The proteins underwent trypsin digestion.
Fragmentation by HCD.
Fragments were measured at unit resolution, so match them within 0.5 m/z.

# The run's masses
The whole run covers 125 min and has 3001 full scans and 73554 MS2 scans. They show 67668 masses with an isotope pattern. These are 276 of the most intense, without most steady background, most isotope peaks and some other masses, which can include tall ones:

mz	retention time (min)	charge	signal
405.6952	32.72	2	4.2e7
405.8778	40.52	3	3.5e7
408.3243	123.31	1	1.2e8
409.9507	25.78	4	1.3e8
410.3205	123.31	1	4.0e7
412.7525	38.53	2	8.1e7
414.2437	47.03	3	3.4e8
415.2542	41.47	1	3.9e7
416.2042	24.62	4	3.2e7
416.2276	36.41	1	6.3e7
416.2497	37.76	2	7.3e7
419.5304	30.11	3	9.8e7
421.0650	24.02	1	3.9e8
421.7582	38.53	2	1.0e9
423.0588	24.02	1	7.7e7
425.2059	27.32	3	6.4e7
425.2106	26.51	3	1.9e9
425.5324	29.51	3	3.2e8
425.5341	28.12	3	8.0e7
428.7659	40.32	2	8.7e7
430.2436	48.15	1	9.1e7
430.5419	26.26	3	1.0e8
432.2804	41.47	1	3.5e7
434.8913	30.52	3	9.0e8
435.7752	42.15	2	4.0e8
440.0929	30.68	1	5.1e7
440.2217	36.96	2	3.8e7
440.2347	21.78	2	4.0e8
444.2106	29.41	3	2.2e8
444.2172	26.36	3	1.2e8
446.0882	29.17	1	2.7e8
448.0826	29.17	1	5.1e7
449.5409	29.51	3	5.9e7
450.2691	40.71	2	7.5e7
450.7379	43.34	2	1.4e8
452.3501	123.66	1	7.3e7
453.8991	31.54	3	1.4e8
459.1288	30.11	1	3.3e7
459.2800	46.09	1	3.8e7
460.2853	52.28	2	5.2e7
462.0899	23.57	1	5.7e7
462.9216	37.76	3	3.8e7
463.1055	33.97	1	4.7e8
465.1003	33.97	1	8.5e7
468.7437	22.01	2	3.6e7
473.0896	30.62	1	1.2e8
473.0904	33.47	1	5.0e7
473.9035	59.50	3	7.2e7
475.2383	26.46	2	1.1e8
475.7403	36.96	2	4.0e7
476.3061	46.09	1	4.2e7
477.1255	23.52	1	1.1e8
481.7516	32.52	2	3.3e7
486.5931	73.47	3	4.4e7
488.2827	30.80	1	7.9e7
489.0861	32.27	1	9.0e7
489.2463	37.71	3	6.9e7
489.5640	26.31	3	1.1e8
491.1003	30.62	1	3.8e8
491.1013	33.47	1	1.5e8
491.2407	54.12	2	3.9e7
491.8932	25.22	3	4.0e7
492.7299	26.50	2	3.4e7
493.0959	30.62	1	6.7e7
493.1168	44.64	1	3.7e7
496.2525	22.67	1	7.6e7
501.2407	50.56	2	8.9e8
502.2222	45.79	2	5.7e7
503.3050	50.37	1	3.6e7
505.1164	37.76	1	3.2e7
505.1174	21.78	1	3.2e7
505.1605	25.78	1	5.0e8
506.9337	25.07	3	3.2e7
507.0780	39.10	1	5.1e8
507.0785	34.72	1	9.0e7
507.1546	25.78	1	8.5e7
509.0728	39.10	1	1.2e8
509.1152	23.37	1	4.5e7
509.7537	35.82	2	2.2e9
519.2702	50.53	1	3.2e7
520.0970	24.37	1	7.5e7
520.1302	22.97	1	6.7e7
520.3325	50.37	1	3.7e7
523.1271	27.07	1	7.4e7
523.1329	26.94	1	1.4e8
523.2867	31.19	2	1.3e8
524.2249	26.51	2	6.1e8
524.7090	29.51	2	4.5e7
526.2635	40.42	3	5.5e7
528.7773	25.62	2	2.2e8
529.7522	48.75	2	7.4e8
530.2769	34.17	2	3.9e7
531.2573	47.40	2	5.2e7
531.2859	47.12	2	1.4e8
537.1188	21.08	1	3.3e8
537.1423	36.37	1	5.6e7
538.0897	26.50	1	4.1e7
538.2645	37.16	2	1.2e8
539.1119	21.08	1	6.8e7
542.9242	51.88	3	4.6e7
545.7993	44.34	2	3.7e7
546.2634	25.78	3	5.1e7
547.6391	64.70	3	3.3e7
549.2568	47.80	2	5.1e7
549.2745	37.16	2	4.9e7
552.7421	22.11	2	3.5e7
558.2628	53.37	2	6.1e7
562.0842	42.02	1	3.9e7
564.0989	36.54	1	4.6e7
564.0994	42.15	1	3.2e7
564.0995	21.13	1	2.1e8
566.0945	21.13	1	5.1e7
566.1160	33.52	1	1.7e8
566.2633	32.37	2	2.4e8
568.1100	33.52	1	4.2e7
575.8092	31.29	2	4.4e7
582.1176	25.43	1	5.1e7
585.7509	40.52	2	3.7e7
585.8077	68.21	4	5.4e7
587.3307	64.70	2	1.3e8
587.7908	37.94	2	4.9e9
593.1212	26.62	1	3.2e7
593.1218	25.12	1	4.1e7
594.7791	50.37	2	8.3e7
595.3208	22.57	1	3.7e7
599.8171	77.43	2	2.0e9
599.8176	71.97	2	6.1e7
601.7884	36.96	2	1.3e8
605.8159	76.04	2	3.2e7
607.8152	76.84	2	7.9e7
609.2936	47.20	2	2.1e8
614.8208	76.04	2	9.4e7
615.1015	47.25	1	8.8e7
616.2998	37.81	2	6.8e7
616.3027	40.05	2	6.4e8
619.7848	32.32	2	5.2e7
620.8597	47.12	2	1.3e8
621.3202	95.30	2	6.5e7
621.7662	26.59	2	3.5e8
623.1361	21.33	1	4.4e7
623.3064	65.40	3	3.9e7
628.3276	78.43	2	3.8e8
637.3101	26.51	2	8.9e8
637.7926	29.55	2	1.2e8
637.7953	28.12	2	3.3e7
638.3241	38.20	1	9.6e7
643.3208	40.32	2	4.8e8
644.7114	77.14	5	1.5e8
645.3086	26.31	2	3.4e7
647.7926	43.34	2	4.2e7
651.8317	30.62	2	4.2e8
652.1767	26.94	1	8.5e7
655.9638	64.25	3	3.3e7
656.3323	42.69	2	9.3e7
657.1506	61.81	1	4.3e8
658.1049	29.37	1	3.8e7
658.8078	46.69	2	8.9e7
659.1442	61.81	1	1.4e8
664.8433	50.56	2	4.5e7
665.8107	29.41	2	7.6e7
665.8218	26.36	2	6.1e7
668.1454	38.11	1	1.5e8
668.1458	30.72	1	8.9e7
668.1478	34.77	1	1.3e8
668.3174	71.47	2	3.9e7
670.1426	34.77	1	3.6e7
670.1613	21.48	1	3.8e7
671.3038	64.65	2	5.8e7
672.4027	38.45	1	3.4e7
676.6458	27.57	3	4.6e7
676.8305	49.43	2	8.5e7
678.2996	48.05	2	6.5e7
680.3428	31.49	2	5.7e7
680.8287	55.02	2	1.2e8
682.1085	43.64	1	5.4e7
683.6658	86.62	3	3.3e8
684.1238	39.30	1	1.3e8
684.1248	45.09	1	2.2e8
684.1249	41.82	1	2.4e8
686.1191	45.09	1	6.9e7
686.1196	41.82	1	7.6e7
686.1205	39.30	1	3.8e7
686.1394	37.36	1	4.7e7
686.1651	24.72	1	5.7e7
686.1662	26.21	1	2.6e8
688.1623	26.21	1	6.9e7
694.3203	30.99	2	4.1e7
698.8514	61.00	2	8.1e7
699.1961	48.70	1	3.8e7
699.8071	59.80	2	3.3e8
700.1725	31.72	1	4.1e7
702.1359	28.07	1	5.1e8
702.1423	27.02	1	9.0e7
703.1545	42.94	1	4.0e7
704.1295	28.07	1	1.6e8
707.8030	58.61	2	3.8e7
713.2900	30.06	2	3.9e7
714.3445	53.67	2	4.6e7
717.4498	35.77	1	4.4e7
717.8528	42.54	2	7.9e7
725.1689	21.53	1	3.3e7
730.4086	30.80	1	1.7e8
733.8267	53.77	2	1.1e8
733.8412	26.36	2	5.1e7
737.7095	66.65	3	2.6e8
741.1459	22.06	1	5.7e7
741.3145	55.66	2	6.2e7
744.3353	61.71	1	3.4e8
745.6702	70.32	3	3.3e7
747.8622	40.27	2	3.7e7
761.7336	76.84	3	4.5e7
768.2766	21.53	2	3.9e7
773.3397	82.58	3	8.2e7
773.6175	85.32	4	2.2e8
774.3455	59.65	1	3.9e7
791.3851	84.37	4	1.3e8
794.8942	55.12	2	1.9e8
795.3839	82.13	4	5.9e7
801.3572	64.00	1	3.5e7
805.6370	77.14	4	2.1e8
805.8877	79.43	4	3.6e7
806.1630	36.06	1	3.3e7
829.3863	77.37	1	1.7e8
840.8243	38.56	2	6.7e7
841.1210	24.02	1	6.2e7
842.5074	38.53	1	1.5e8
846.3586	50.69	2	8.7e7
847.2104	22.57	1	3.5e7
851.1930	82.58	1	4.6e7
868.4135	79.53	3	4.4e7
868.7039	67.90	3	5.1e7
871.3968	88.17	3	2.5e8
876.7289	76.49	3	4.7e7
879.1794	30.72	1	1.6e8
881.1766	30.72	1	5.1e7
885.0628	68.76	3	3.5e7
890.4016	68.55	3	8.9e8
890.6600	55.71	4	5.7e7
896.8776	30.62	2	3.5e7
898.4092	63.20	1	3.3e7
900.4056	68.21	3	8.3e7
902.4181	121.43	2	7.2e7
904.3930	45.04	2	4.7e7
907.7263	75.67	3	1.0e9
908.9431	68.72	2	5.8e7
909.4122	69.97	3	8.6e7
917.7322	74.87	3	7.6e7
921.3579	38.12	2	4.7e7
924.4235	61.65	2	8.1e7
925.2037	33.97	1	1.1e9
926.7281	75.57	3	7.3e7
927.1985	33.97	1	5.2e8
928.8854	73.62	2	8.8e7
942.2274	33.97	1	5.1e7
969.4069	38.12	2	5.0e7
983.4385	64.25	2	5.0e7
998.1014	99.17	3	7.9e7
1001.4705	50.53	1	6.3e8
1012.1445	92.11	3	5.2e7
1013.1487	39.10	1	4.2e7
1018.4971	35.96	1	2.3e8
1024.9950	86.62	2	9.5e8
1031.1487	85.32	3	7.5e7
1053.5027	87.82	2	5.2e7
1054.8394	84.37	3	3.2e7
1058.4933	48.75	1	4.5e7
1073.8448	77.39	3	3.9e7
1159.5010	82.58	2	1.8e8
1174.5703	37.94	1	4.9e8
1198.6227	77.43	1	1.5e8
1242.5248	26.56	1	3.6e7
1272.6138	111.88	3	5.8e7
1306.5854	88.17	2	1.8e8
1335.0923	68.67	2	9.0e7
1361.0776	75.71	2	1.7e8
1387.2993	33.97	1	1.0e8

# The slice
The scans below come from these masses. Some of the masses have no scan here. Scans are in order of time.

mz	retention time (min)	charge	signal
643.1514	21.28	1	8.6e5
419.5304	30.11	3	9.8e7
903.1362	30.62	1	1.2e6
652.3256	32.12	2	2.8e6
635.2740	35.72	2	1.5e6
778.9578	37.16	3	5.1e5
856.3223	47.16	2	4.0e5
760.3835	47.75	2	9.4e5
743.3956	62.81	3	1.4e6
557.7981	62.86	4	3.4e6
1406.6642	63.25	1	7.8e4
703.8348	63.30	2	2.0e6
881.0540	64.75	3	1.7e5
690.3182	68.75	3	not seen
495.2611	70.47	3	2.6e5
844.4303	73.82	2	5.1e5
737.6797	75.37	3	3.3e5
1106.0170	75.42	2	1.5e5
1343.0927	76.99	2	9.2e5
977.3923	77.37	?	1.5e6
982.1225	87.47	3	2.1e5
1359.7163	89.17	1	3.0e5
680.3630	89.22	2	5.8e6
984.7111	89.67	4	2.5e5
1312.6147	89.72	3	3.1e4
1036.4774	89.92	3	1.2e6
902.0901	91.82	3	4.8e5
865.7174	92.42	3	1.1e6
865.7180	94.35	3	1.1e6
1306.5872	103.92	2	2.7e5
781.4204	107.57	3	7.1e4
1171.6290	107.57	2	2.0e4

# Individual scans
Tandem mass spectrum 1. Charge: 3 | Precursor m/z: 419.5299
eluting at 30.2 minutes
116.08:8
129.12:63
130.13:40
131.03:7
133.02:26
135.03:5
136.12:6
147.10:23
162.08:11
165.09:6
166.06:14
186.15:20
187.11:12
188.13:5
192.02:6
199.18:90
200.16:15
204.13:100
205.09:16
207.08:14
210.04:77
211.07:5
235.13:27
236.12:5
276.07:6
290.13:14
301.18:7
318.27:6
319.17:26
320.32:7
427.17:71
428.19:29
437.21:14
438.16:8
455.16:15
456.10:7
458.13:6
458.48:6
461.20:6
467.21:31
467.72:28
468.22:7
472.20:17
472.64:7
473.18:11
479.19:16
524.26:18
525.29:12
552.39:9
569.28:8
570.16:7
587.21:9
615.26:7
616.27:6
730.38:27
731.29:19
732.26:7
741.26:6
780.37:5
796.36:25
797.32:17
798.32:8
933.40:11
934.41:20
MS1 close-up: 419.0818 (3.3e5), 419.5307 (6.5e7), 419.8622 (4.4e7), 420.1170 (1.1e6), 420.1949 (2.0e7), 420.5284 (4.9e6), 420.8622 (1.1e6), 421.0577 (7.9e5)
Annotation: no ion series assigned
Peptide call: unidentified

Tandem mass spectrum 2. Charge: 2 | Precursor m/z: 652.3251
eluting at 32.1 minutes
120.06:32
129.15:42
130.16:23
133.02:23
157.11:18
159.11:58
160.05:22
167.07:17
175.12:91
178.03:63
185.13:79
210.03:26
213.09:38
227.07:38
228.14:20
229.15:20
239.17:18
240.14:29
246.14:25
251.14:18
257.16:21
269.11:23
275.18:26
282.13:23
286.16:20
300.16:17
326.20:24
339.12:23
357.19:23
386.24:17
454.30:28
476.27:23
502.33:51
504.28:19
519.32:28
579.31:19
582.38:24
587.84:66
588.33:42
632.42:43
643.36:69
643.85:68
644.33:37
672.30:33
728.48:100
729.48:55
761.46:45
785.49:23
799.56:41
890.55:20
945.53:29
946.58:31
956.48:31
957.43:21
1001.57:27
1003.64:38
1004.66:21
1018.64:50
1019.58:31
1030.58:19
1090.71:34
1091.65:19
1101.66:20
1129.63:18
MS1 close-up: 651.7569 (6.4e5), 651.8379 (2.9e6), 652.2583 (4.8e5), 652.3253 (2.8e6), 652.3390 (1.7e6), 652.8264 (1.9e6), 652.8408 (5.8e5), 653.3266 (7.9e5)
Annotation:
ion	m/z
y1-H2O	157.11
y1	175.12
y2-NH3	229.15
y2	246.14
b2-NH3	269.11
b2	286.16
a3	386.24
y4	519.32
y9²⁺	587.84
y5	632.42
p-H2O²⁺	643.36
b5	672.30
y6	761.46
b6	785.49
y7	890.55
b7	945.53
y8-NH3	1001.57
y8	1018.64
y8 isotope	1019.58
a8	1030.58
b9	1129.63
Peptide call: Q[+0.9840]RQEELC[+57.0215]LAR
Assignment confidence: almost certain, 98%

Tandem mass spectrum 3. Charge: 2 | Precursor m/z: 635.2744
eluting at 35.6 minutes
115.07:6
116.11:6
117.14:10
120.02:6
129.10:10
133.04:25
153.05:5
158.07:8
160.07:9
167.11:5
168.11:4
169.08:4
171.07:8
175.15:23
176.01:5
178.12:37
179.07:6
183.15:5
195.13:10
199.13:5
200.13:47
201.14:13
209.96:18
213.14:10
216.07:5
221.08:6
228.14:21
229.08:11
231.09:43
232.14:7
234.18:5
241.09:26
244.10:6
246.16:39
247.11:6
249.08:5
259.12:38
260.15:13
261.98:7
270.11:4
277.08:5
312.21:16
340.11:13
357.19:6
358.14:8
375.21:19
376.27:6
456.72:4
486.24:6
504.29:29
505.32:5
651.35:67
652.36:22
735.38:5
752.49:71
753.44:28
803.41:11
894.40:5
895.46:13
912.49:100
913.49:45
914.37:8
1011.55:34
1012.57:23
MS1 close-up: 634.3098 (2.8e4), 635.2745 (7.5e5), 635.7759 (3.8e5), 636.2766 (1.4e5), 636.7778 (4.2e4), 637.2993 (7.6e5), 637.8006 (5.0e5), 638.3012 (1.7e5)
Annotation:
ion	m/z
imm. F	120.02
y1-NH3	158.07
y1	175.15
y2-H2O	228.14
a2	231.09
b2-H2O	241.09
y2	246.16
b2	259.12
b3-H2O	340.11
y3-H2O	357.19
y3	375.21
y3 isotope	376.27
y7²⁺	456.72
y4-H2O	486.24
y4	504.29
y4 isotope	505.32
y5	651.35
y5 isotope	652.36
y6-NH3	735.38
y6	752.49
y6 isotope	753.44
y7-H2O	894.40
b7	895.46
y7	912.49
y7 isotope	913.49
y8	1011.55
y8 isotope	1012.57
Peptide call: EEVC[+57.0215]TFEEAR
Assignment confidence: almost certain, 99%

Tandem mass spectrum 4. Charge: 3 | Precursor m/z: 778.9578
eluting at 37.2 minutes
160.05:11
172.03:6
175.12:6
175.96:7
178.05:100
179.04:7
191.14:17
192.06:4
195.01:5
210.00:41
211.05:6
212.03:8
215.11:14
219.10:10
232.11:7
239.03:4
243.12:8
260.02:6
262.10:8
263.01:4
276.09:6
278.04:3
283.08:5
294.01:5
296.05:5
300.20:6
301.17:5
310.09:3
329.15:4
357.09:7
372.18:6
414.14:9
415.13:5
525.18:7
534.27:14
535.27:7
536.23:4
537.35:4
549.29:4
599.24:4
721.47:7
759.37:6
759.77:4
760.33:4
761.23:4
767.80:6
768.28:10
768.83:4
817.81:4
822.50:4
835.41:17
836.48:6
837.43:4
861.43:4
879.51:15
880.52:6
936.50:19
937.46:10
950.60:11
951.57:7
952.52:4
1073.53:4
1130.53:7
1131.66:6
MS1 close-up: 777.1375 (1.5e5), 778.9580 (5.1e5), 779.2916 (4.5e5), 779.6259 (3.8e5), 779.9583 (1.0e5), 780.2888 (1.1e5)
Annotation:
ion	m/z
y1	175.12
a2	232.11
b2-NH3	243.12
a3	329.15
b3	357.09
b4	414.14
b5-NH3	525.18
y4	534.27
y13²⁺	768.28
y7	835.41
y7 isotope	836.48
y8	936.50
y8 isotope	937.46
y9	1073.53
y10	1130.53
y10 isotope	1131.66
Peptide call: C[+57.0215]VN[-17.0265]GQC[+57.0215]VC[+57.0215]DEGHTGEDC[+57.0215]AQR
Assignment confidence: more likely than not, 70%

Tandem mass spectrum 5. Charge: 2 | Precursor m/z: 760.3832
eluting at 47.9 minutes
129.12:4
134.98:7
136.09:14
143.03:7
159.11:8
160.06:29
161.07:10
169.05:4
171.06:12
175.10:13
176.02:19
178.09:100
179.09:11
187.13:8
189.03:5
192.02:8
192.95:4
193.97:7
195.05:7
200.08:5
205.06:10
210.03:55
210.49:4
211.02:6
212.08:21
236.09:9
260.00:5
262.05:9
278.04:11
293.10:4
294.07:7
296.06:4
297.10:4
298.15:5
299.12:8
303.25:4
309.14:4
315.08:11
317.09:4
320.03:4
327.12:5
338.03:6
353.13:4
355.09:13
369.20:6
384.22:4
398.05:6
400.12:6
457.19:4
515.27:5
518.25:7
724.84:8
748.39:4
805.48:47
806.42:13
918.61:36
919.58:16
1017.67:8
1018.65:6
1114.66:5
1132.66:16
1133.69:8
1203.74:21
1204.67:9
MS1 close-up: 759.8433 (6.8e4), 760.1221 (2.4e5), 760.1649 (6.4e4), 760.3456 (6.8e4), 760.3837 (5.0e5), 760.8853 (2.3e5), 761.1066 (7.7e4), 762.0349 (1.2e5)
Annotation:
ion	m/z
b2-H2O	171.06
y1	175.10
b2	189.03
b3-H2O	299.12
b3	317.09
y4	518.25
y6	748.39
y7	805.48
y7 isotope	806.42
y8	918.61
y8 isotope	919.58
y9	1017.67
y9 isotope	1018.65
y10-H2O	1114.66
y10	1132.66
y10 isotope	1133.69
y11	1203.74
y11 isotope	1204.67
Peptide call: STQADVIGTETLER
Assignment confidence: almost certain, 99%

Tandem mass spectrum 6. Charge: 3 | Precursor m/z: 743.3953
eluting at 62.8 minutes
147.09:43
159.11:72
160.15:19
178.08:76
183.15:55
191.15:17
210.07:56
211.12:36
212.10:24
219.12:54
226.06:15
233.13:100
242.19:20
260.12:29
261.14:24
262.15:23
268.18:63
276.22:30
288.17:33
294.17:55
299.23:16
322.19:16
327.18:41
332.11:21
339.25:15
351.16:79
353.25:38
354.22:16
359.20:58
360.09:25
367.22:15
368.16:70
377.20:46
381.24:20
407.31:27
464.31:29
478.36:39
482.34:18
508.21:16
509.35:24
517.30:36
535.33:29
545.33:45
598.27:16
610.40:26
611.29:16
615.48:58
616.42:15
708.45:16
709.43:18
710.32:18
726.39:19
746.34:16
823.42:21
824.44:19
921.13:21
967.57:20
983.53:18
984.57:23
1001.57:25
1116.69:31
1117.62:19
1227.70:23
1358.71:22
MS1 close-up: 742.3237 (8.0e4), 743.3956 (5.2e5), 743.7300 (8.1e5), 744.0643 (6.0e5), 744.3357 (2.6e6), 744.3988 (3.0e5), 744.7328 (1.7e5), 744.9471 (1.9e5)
Annotation:
ion	m/z
y1	147.09
a2	233.13
y2-H2O	276.22
y2	294.17
y3	407.31
y4	478.36
y5	615.48
y5 isotope	616.42
y6-H2O	726.39
y8-H2O	983.53
y8	1001.57
y9	1116.69
y9 isotope	1117.62
b11	1227.70
y11	1358.71
Peptide call: FIKPLGLTNQDEQEHALFK
Assignment confidence: almost certain, 99%

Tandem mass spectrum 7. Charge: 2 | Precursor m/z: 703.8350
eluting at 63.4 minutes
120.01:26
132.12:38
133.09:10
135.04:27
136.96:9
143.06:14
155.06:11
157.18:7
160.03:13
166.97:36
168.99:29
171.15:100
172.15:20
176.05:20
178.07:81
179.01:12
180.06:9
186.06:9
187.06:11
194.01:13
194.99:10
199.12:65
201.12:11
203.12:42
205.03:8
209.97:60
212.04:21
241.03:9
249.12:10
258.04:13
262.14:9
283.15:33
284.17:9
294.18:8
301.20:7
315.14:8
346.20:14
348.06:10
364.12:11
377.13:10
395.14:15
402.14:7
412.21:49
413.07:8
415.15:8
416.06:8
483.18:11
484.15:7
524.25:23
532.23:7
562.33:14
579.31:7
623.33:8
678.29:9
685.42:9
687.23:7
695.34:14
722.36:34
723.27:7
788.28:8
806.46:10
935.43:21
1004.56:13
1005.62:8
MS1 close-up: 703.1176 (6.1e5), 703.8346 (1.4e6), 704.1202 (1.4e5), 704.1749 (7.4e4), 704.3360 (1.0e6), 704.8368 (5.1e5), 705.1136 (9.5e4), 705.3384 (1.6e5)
Annotation:
ion	m/z
imm. F	120.01
y1	132.12
a2	171.15
b2	199.12
y2	203.12
b3	346.20
b5	562.33
y7	685.42
b6	722.36
b6 isotope	723.27
b9	1004.56
b9 isotope	1005.62
Peptide call: VVFTDC[+57.0215]PGQEAAL
Assignment confidence: almost certain, 99%

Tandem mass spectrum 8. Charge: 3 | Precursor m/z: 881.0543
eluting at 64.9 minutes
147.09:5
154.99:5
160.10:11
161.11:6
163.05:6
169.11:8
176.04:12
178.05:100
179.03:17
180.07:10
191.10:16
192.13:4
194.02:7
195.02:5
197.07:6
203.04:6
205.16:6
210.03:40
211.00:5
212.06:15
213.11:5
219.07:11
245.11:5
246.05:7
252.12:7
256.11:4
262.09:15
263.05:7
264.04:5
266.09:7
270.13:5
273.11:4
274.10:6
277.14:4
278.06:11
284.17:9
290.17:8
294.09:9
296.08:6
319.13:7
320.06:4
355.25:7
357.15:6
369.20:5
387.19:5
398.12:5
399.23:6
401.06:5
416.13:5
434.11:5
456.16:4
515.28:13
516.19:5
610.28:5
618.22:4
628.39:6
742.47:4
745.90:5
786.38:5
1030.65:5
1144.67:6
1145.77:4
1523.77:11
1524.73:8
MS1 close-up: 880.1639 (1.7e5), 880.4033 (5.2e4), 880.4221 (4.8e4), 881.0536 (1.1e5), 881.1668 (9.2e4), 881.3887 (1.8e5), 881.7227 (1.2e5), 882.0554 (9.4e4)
Annotation:
ion	m/z
y1	147.09
y3²⁺	178.05
a2	191.10
b2	219.07
y2	284.17
y3	355.25
y4	515.28
y4 isotope	516.19
y5	628.39
y8	1030.65
y9	1144.67
y9 isotope	1145.77
y12	1523.77
y12 isotope	1524.73
Peptide call: AFNPVC[+57.0215]GTDGVTYDNEC[+57.0215]LLC[+57.0215]AHK
Assignment confidence: highly likely, 90%

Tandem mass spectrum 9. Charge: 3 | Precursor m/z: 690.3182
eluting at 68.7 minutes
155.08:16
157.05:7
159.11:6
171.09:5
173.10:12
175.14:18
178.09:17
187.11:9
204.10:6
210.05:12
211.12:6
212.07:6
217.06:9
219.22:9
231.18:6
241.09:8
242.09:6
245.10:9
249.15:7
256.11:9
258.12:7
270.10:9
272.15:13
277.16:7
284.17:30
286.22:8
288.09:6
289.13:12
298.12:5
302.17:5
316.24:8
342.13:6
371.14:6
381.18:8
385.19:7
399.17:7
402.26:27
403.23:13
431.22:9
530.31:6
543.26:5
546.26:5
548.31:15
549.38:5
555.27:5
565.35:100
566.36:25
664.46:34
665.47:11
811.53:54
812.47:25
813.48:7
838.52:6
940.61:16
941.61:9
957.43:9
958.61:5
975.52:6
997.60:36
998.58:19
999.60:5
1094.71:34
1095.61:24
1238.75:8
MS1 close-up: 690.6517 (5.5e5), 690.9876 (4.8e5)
Annotation:
ion	m/z
b2-H2O	155.08
b2	173.10
y1	175.14
a3	258.12
y2-NH3	272.15
b3	286.22
y2	289.13
y3-NH3	385.19
y3	402.26
b6-H2O	555.27
y4	565.35
y4 isotope	566.36
y5	664.46
y5 isotope	665.47
y6	811.53
y6 isotope	812.47
y7	940.61
y7 isotope	941.61
b10-H2O	957.43
b10-H2O isotope	958.61
b10	975.52
y8	997.60
y8 isotope	998.58
y9	1094.71
y9 isotope	1095.61
y11	1238.75
Peptide call: DGLEGTEEGSPGEFVYLNR
Assignment confidence: almost certain, 99%

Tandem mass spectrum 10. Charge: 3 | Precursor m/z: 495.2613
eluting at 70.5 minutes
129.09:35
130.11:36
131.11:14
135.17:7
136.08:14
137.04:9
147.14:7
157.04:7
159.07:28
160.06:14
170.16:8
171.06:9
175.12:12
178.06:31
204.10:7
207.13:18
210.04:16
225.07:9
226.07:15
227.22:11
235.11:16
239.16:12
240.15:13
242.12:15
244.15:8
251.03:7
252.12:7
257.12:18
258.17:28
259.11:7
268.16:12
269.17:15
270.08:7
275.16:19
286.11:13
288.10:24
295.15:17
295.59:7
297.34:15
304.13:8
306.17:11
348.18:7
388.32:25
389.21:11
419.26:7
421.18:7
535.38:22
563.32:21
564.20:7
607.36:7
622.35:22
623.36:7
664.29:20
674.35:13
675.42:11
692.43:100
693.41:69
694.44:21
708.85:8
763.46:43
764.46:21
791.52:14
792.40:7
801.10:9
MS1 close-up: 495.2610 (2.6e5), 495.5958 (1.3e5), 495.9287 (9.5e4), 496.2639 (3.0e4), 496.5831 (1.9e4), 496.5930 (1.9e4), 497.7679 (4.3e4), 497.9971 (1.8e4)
Annotation: no ion series assigned
Peptide call: none found

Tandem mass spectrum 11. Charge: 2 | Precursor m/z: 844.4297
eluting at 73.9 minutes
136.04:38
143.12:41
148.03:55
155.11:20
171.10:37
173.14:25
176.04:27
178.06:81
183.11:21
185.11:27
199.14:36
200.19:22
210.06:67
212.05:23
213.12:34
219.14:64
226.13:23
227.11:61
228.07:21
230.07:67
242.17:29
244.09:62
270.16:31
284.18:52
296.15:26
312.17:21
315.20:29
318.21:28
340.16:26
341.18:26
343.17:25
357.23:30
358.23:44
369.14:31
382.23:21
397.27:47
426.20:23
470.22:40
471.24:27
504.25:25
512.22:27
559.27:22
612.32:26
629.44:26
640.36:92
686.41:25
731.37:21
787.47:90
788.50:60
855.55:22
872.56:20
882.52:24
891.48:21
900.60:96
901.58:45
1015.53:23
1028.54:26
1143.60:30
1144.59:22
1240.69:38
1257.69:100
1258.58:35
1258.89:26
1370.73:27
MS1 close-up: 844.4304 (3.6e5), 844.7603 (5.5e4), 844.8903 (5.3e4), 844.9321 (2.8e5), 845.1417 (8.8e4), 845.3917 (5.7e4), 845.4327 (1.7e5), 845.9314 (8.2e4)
Annotation:
ion	m/z
y1	148.03
y2	219.14
b2-H2O	226.13
b2-NH3	227.11
b2	244.09
y3	318.21
b4	470.22
a6	612.32
b11²⁺	629.44
b6	640.36
b7	787.47
a8	872.56
b8-H2O	882.52
b8	900.60
b9	1028.54
b10	1143.60
b10 isotope	1144.59
b11	1257.69
b11 isotope	1258.58
b12	1370.73
Peptide call: KDPEGLFLQDNIVAE
Assignment confidence: almost certain, 99%

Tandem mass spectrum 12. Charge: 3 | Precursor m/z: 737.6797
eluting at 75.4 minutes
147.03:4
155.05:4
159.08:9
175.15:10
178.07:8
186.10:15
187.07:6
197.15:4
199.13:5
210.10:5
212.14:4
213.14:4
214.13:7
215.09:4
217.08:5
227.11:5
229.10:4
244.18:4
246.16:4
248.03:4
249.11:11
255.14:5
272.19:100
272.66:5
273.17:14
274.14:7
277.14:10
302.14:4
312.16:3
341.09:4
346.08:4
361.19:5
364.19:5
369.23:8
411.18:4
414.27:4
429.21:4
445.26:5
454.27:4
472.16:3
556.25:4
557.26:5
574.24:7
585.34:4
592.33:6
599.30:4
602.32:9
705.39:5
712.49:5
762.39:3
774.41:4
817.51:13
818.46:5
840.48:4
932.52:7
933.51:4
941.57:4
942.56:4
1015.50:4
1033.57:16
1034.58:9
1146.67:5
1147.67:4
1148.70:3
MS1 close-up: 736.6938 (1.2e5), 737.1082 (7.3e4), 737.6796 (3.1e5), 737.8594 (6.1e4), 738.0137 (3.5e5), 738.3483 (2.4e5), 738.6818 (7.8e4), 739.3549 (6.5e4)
Annotation:
ion	m/z
y1	175.15
a2	249.11
y2	272.19
b2	277.14
b3	364.19
y3-H2O	369.23
b4-H2O	445.26
y5-NH3	585.34
b5	592.33
y5	602.32
b6	705.39
y6-H2O	712.49
b7-H2O	774.41
y7	817.51
y7 isotope	818.46
y8	932.52
y8 isotope	933.51
y9-H2O	1015.50
y9	1033.57
y9 isotope	1034.58
y10	1146.67
y10 isotope	1147.67
Peptide call: FESVELSC[+57.0215]IITDSQTNDPR
Assignment confidence: almost certain, 99%

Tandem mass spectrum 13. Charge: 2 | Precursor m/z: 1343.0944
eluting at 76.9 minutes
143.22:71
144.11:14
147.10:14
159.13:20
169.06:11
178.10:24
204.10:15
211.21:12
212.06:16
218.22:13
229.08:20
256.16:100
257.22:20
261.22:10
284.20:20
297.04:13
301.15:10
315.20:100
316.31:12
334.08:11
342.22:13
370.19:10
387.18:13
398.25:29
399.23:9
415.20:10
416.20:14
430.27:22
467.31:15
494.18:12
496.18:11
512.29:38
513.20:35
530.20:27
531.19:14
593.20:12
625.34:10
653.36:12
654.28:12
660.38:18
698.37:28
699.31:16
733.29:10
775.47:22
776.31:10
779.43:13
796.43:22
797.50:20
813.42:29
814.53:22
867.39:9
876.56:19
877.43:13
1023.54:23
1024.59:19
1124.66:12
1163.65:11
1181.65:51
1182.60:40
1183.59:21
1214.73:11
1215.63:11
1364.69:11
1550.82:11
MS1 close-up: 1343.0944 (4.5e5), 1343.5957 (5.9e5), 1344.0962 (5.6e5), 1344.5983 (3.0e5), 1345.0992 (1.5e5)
Annotation:
ion	m/z
a1	143.22
y1	147.10
imm. W	159.13
y2	218.22
a2	256.16
b2	284.20
y3	315.20
a3	370.19
b3	398.25
b3 isotope	399.23
y4	430.27
b4	512.29
y6	660.38
b5	698.37
b5 isotope	699.31
y7	775.47
y7 isotope	776.31
b6-NH3	796.43
b6	813.42
y8	876.56
y8 isotope	877.43
y9	1023.54
y10	1124.66
y11	1181.65
y11 isotope	1182.60
Peptide call: [+57.0215]-LLNNWDVC[+57.0215]ADM[+15.9949]VGTFTDTEDPAK
Assignment confidence: more likely than not, 75%

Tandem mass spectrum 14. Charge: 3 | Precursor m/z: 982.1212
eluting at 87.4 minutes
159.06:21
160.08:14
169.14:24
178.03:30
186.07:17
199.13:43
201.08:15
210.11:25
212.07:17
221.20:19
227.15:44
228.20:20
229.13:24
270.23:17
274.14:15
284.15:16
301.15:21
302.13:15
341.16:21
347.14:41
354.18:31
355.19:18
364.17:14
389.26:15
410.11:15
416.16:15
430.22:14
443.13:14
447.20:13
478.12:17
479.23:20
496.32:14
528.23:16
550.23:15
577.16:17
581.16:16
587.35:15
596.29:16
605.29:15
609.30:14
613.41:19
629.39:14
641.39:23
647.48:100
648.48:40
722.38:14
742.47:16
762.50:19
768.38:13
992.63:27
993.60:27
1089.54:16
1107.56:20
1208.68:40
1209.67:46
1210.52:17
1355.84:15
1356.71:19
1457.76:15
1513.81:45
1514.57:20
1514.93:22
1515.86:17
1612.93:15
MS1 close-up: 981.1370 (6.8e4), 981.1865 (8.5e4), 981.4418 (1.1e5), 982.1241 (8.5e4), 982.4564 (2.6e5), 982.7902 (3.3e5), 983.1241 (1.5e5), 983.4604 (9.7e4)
Annotation:
ion	m/z
imm. W	159.06
a2	199.13
b2	227.15
b3	341.16
y3	479.23
a5	613.41
y5-H2O	629.39
b5	641.39
y5	647.48
y5 isotope	648.48
y6	762.50
y8	992.63
y9-H2O	1089.54
y9	1107.56
y10	1208.68
y11	1355.84
y13	1513.81
y14	1612.93
Peptide call: LLNNWDVC[+57.0215]ADMVGTFTDTEDPAK[+57.0215]FK
Assignment confidence: more likely than not, 65%
Close rivals: LLNNWDVC[+57.0215]ADMVGTFTDTEDPAKFK[+57.0215] - less likely, 10%
Positional isomers that this scan does not fully resolve.

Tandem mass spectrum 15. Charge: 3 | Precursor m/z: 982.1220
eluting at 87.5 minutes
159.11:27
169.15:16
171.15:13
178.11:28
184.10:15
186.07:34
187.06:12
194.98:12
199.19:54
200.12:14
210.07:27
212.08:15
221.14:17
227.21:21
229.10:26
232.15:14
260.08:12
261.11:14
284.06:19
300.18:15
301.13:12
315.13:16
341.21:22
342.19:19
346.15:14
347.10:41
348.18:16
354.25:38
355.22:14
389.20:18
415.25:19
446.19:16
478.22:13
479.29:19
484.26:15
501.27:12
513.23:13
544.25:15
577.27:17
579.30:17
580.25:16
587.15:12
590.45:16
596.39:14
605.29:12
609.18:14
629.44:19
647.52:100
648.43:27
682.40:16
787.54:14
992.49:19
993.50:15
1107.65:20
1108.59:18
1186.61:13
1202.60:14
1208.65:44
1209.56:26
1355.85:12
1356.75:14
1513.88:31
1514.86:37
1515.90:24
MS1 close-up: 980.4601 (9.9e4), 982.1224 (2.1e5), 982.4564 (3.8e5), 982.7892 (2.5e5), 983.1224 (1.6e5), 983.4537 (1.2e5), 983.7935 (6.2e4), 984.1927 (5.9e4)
Annotation:
ion	m/z
imm. W	159.11
a2	199.19
b2	227.21
b3	341.21
y3	479.29
y5-H2O	629.44
y5	647.52
y5 isotope	648.43
y8	992.49
y8 isotope	993.50
y9	1107.65
y10	1208.65
y10 isotope	1209.56
y11	1355.85
y13	1513.88
Peptide call: LLNNWDVC[+57.0215]ADMVGTFTDTEDPAK[+57.0215]FK
Assignment confidence: less likely, 25%
Close rivals: LLNNWDVC[+57.0215]ADMVGTFTDTEDPAKFK[+57.0215] - less likely, 5%
Positional isomers that this scan does not fully resolve.

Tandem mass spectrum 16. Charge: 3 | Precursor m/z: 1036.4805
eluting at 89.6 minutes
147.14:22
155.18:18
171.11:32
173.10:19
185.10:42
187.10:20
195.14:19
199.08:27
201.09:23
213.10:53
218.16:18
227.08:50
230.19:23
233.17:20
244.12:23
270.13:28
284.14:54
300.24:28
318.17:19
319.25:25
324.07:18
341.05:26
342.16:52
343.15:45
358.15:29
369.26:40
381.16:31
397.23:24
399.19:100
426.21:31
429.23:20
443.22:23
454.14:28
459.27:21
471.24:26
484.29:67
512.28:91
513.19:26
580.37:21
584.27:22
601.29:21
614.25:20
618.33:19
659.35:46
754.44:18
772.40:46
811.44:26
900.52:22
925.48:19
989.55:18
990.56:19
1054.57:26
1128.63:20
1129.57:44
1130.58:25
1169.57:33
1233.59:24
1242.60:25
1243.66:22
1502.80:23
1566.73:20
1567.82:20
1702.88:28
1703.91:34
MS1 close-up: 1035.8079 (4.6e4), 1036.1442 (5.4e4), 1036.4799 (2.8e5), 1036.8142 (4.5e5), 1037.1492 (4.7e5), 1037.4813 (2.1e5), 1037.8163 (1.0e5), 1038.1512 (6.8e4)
Annotation:
ion	m/z
y1	147.14
a2	185.10
b2-H2O	195.14
y2-NH3	201.09
b2	213.10
y2	218.16
y3	319.25
b3-H2O	324.07
b3	342.16
b4-H2O	381.16
b4	399.19
a5	484.29
b5	512.28
b5 isotope	513.19
b6	659.35
b7-H2O	754.44
b7	772.40
b8	900.52
y9	989.55
b10	1129.57
b10 isotope	1130.58
y11	1233.59
b11	1242.60
b11 isotope	1243.66
y14	1566.73
y14 isotope	1567.82
Peptide call: DPEGLFLQDNIVAEFSVDENGHMC[+57.0215]ATAK
Assignment confidence: highly likely, 90%

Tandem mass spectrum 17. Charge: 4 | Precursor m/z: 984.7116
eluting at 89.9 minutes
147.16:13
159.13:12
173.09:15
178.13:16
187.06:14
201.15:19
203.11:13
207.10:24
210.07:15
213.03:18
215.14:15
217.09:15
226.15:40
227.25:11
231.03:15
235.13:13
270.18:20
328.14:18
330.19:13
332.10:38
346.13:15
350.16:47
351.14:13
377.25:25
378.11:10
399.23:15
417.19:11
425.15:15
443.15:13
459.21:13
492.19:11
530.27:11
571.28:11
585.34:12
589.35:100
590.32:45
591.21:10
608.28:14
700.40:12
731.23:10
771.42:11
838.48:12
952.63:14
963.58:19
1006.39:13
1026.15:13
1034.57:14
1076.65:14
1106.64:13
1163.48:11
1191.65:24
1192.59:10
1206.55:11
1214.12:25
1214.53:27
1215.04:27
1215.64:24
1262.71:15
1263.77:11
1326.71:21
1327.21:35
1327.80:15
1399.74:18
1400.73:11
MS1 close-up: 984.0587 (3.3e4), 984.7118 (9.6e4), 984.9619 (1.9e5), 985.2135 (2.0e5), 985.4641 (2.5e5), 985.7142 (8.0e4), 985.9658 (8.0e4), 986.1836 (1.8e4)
Annotation:
ion	m/z
y1	147.16
a2	207.10
b2-H2O	217.09
b2	235.13
b3-H2O	332.10
b3	350.16
b3 isotope	351.14
y3	377.25
y4	492.19
y5	589.35
y5 isotope	590.32
y12²⁺	700.40
y8 or b17²⁺	963.58
y18²⁺	1034.57
y9	1076.65
y10	1191.65
y10 isotope	1192.59
y21²⁺	1214.12
y11	1262.71
y11 isotope	1263.77
y23²⁺	1326.71
y12	1399.74
y12 isotope	1400.73
Peptide call: FSDLTLDETYVPKPFDGESFTFHADIC[+57.0215]TLPDTEK
Assignment confidence: highly likely, 90%

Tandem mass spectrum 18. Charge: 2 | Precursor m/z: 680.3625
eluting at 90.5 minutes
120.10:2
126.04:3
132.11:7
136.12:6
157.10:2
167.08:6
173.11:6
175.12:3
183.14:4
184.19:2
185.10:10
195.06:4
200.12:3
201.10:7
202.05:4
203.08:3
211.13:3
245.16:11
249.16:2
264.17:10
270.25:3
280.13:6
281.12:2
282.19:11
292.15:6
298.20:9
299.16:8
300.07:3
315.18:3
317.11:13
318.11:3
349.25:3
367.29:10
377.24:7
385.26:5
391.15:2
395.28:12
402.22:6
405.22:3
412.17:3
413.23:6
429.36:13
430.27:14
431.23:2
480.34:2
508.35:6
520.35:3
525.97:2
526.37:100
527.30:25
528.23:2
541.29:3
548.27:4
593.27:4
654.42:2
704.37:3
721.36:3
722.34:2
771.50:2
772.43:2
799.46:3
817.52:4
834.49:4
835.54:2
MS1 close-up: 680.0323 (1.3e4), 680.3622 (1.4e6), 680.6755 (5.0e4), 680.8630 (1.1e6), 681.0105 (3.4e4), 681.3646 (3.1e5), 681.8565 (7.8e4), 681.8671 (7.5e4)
Annotation:
ion	m/z
y1	175.12
b2	245.16
y3	349.25
b4	429.36
b5-H2O	508.35
b5	526.37
b5 isotope	527.30
b6	654.42
y7	834.49
y7 isotope	835.54
Peptide call: MLLAPQNRSSSR
Assignment confidence: highly likely, 95%

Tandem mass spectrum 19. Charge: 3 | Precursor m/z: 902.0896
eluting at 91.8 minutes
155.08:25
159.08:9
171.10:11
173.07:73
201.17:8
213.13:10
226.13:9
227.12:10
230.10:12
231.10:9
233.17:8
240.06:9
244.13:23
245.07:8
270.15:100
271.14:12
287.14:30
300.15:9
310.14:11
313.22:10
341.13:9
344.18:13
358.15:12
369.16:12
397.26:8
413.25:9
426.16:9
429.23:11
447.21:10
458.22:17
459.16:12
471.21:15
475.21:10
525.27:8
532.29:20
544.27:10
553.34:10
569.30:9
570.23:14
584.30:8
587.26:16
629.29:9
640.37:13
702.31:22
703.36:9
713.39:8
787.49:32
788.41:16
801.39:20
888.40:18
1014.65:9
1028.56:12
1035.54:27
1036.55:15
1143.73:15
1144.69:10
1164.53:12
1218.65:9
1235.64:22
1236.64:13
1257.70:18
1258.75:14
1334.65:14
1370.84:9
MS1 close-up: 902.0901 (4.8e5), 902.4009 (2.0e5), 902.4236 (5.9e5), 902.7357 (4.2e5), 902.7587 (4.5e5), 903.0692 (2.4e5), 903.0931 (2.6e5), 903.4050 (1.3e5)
Relative to scan 11, this peptide measures about 1016.40 Da heavier. The peaks in common include scan 11's b2, b6, b7, b9, b10, b11, b11²⁺ and b12. Shifted by that mass: that scan's y1 to 1164.53 (y10 here), y2 to 1235.64 (y11 here), y3 to 1334.65 (y12 here).
Annotation:
ion	m/z
b3²⁺	171.10
y3²⁺	173.07
b2-NH3	227.12
b2	244.13
y2-NH3	270.15
y2	287.14
a3	313.22
b3	341.13
y3	344.18
y4	458.22
y5-H2O	569.30
y5-NH3	570.23
y5	587.26
b11²⁺	629.29
b6	640.37
y6	702.31
y6 isotope	703.36
b7	787.49
b7 isotope	788.41
y7	801.39
y8	888.40
b9	1028.56
y9	1035.54
y9 isotope	1036.55
b10	1143.73
b10 isotope	1144.69
y10	1164.53
y11	1235.64
y11 isotope	1236.64
b11	1257.70
b11 isotope	1258.75
y12	1334.65
b12	1370.84
Peptide call: KDPEGLFLQDNIVAEFSVDENGHM
Assignment confidence: almost certain, 99%

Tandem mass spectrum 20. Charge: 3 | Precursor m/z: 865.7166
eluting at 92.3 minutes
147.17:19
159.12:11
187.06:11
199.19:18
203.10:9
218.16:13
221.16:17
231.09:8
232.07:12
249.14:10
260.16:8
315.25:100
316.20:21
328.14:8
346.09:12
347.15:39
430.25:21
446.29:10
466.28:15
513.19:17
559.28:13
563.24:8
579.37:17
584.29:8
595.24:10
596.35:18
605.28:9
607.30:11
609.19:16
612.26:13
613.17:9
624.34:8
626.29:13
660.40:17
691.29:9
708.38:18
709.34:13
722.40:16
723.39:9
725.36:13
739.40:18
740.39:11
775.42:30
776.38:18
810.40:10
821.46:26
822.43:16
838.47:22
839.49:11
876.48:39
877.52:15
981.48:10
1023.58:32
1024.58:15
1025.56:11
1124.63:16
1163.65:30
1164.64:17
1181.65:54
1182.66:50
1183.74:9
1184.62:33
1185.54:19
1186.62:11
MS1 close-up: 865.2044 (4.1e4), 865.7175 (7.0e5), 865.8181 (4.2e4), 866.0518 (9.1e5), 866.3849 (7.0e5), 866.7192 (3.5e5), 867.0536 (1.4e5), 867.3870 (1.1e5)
Annotation:
ion	m/z
y1	147.17
imm. W	159.12
a2	199.19
y2	218.16
y3	315.25
y4	430.25
y5	559.28
y10²⁺	563.24
a5	596.35
b5-NH3	607.30
b5	624.34
y6	660.40
b6-NH3	722.40
b6-NH3 isotope	723.39
b6	739.40
y7	775.42
y7 isotope	776.38
b7-NH3	821.46
b7-NH3 isotope	822.43
b7	838.47
b7 isotope	839.49
y8	876.48
y8 isotope	877.52
b8-NH3	981.48
y9	1023.58
y9 isotope	1024.58
y10	1124.63
y11	1181.65
y11 isotope	1182.66
b10	1184.62
b10 isotope	1185.54
Peptide call: LLN[-17.0265]NWDVC[+57.0215]ADMVGTFTDTEDPAK
Assignment confidence: less likely, 35%
Close rivals: LLNN[-17.0265]WDVC[+57.0215]ADMVGTFTDTEDPAK - less likely, 35%
Positional isomers that this scan does not fully resolve.

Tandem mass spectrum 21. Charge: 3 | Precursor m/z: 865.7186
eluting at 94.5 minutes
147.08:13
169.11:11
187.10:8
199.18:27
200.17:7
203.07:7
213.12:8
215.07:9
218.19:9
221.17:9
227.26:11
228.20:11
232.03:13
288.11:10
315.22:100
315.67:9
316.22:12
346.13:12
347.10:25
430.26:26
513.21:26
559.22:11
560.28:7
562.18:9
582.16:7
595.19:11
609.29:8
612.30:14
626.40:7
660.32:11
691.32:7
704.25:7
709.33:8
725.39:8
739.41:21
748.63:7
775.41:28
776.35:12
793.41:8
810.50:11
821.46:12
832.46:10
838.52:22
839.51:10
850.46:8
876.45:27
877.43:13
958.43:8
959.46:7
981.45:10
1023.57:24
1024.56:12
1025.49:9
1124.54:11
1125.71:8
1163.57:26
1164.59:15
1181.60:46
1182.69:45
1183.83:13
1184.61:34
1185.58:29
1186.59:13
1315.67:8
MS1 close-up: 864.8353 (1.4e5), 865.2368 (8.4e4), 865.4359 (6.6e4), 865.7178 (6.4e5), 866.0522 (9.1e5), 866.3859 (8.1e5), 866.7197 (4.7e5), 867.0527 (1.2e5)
Annotation:
ion	m/z
y1	147.08
a2	199.18
y2	218.19
b2	227.26
y3	315.22
y4	430.26
y5	559.22
y6	660.32
b6	739.41
y7	775.41
y7 isotope	776.35
a7	810.50
b7-NH3	821.46
b7	838.52
b7 isotope	839.51
y8	876.45
y8 isotope	877.43
b8-NH3	981.45
y9	1023.57
y9 isotope	1024.56
y10	1124.54
y10 isotope	1125.71
y11-H2O	1163.57
y11-H2O isotope	1164.59
y11	1181.60
b10	1184.61
b10 isotope	1185.58
b11	1315.67
Peptide call: LLN[-17.0265]NWDVC[+57.0215]ADMVGTFTDTEDPAK
Assignment confidence: less likely, 35%
Close rivals: LLNN[-17.0265]WDVC[+57.0215]ADMVGTFTDTEDPAK - less likely, 35%
Positional isomers that this scan does not fully resolve.

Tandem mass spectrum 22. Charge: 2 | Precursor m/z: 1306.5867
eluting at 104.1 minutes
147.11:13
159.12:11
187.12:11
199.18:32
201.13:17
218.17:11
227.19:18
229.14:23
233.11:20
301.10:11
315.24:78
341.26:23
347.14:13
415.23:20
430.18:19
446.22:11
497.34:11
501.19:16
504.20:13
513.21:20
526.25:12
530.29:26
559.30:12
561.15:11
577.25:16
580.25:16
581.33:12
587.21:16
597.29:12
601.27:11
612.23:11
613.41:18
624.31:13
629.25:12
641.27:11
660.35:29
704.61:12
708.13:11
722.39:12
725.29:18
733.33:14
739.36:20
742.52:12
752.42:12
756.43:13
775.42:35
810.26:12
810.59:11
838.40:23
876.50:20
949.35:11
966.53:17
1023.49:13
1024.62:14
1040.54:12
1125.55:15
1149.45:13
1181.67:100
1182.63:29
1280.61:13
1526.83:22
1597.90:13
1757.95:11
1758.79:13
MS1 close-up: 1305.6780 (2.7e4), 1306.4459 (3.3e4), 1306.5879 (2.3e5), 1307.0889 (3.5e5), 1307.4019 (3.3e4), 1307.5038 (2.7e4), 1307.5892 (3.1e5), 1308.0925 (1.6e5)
Annotation:
ion	m/z
y1	147.11
imm. W	159.12
a2	199.18
y2-NH3	201.13
y2	218.17
b2	227.19
y3	315.24
b3	341.26
y4	430.18
y5	559.30
a5	613.41
b5-NH3	624.31
b5 or y12²⁺	641.27
y6	660.35
b6-NH3	739.36
b6	756.43
y7	775.42
b7-NH3	838.40
y8	876.50
y9	1023.49
y11	1181.67
y11 isotope	1182.63
y12	1280.61
y14	1526.83
Peptide call: LLNNWDVC[+57.0215]ADMVGTFTDTEDPAK
Assignment confidence: almost certain, 99%

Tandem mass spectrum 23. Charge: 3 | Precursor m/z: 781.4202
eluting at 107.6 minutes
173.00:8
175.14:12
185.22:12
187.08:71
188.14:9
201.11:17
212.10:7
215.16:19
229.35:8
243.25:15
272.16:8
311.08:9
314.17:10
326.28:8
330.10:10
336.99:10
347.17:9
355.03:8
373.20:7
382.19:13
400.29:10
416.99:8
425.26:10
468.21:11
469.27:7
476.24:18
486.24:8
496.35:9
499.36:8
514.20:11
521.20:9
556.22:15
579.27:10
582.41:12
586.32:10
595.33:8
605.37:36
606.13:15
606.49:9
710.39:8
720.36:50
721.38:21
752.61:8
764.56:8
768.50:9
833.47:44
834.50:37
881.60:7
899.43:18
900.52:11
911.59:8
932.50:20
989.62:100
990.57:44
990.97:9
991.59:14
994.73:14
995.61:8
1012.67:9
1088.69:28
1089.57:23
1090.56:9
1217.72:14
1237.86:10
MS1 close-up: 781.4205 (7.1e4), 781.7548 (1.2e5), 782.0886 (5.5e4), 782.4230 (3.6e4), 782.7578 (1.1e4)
Annotation:
ion	m/z
y1	175.14
a2	187.08
b2	215.16
b3	272.16
y3	347.17
b5-H2O	382.19
b5	400.29
y4	476.24
b6	499.36
b7	586.32
y5	605.37
y6	720.36
y6 isotope	721.38
y7	833.47
b10-H2O	881.60
b10	899.43
b10 isotope	900.52
y8	932.50
y9	989.62
y9 isotope	990.57
b11	1012.67
y10	1088.69
y10 isotope	1089.57
y11	1217.72
Peptide call: TLGGAVSLAELLEVGVLDEETAR
Assignment confidence: almost certain, 99%

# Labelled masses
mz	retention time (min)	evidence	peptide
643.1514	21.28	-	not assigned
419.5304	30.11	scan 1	not assigned
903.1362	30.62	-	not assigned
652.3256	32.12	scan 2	Q[+0.9840]RQEELC[+57.0215]LAR
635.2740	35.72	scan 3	EEVC[+57.0215]TFEEAR
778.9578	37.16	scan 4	C[+57.0215]VN[-17.0265]GQC[+57.0215]VC[+57.0215]DEGHTGEDC[+57.0215]AQR (uncertain)
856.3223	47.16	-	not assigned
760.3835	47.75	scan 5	STQADVIGTETLER
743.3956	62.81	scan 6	FIKPLGLTNQDEQEHALFK
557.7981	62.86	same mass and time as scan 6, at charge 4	FIKPLGLTNQDEQEHALFK
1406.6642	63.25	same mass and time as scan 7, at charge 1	VVFTDC[+57.0215]PGQEAAL
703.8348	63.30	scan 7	VVFTDC[+57.0215]PGQEAAL
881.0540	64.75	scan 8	AFNPVC[+57.0215]GTDGVTYDNEC[+57.0215]LLC[+57.0215]AHK
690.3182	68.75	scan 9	DGLEGTEEGSPGEFVYLNR
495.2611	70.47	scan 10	not assigned
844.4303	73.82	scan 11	KDPEGLFLQDNIVAE
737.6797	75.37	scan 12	FESVELSC[+57.0215]IITDSQTNDPR
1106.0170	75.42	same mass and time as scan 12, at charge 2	FESVELSC[+57.0215]IITDSQTNDPR
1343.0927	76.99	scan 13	[+57.0215]-LLNNWDVC[+57.0215]ADM[+15.9949]VGTFTDTEDPAK (uncertain)
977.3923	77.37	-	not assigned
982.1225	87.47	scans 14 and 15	LLNNWDVC[+57.0215]ADMVGTFTDTEDPAK[+57.0215]FK (uncertain)
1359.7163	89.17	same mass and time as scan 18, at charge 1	MLLAPQNRSSSR
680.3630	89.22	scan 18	MLLAPQNRSSSR
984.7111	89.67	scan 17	FSDLTLDETYVPKPFDGESFTFHADIC[+57.0215]TLPDTEK
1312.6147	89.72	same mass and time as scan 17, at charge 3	FSDLTLDETYVPKPFDGESFTFHADIC[+57.0215]TLPDTEK
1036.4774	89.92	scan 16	DPEGLFLQDNIVAEFSVDENGHMC[+57.0215]ATAK
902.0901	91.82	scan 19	KDPEGLFLQDNIVAEFSVDENGHM
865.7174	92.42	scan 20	LLN[-17.0265]NWDVC[+57.0215]ADMVGTFTDTEDPAK (only a guess)
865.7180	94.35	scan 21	LLN[-17.0265]NWDVC[+57.0215]ADMVGTFTDTEDPAK (only a guess)
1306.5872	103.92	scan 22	LLNNWDVC[+57.0215]ADMVGTFTDTEDPAK
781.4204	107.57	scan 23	TLGGAVSLAELLEVGVLDEETAR
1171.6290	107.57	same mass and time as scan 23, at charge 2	TLGGAVSLAELLEVGVLDEETAR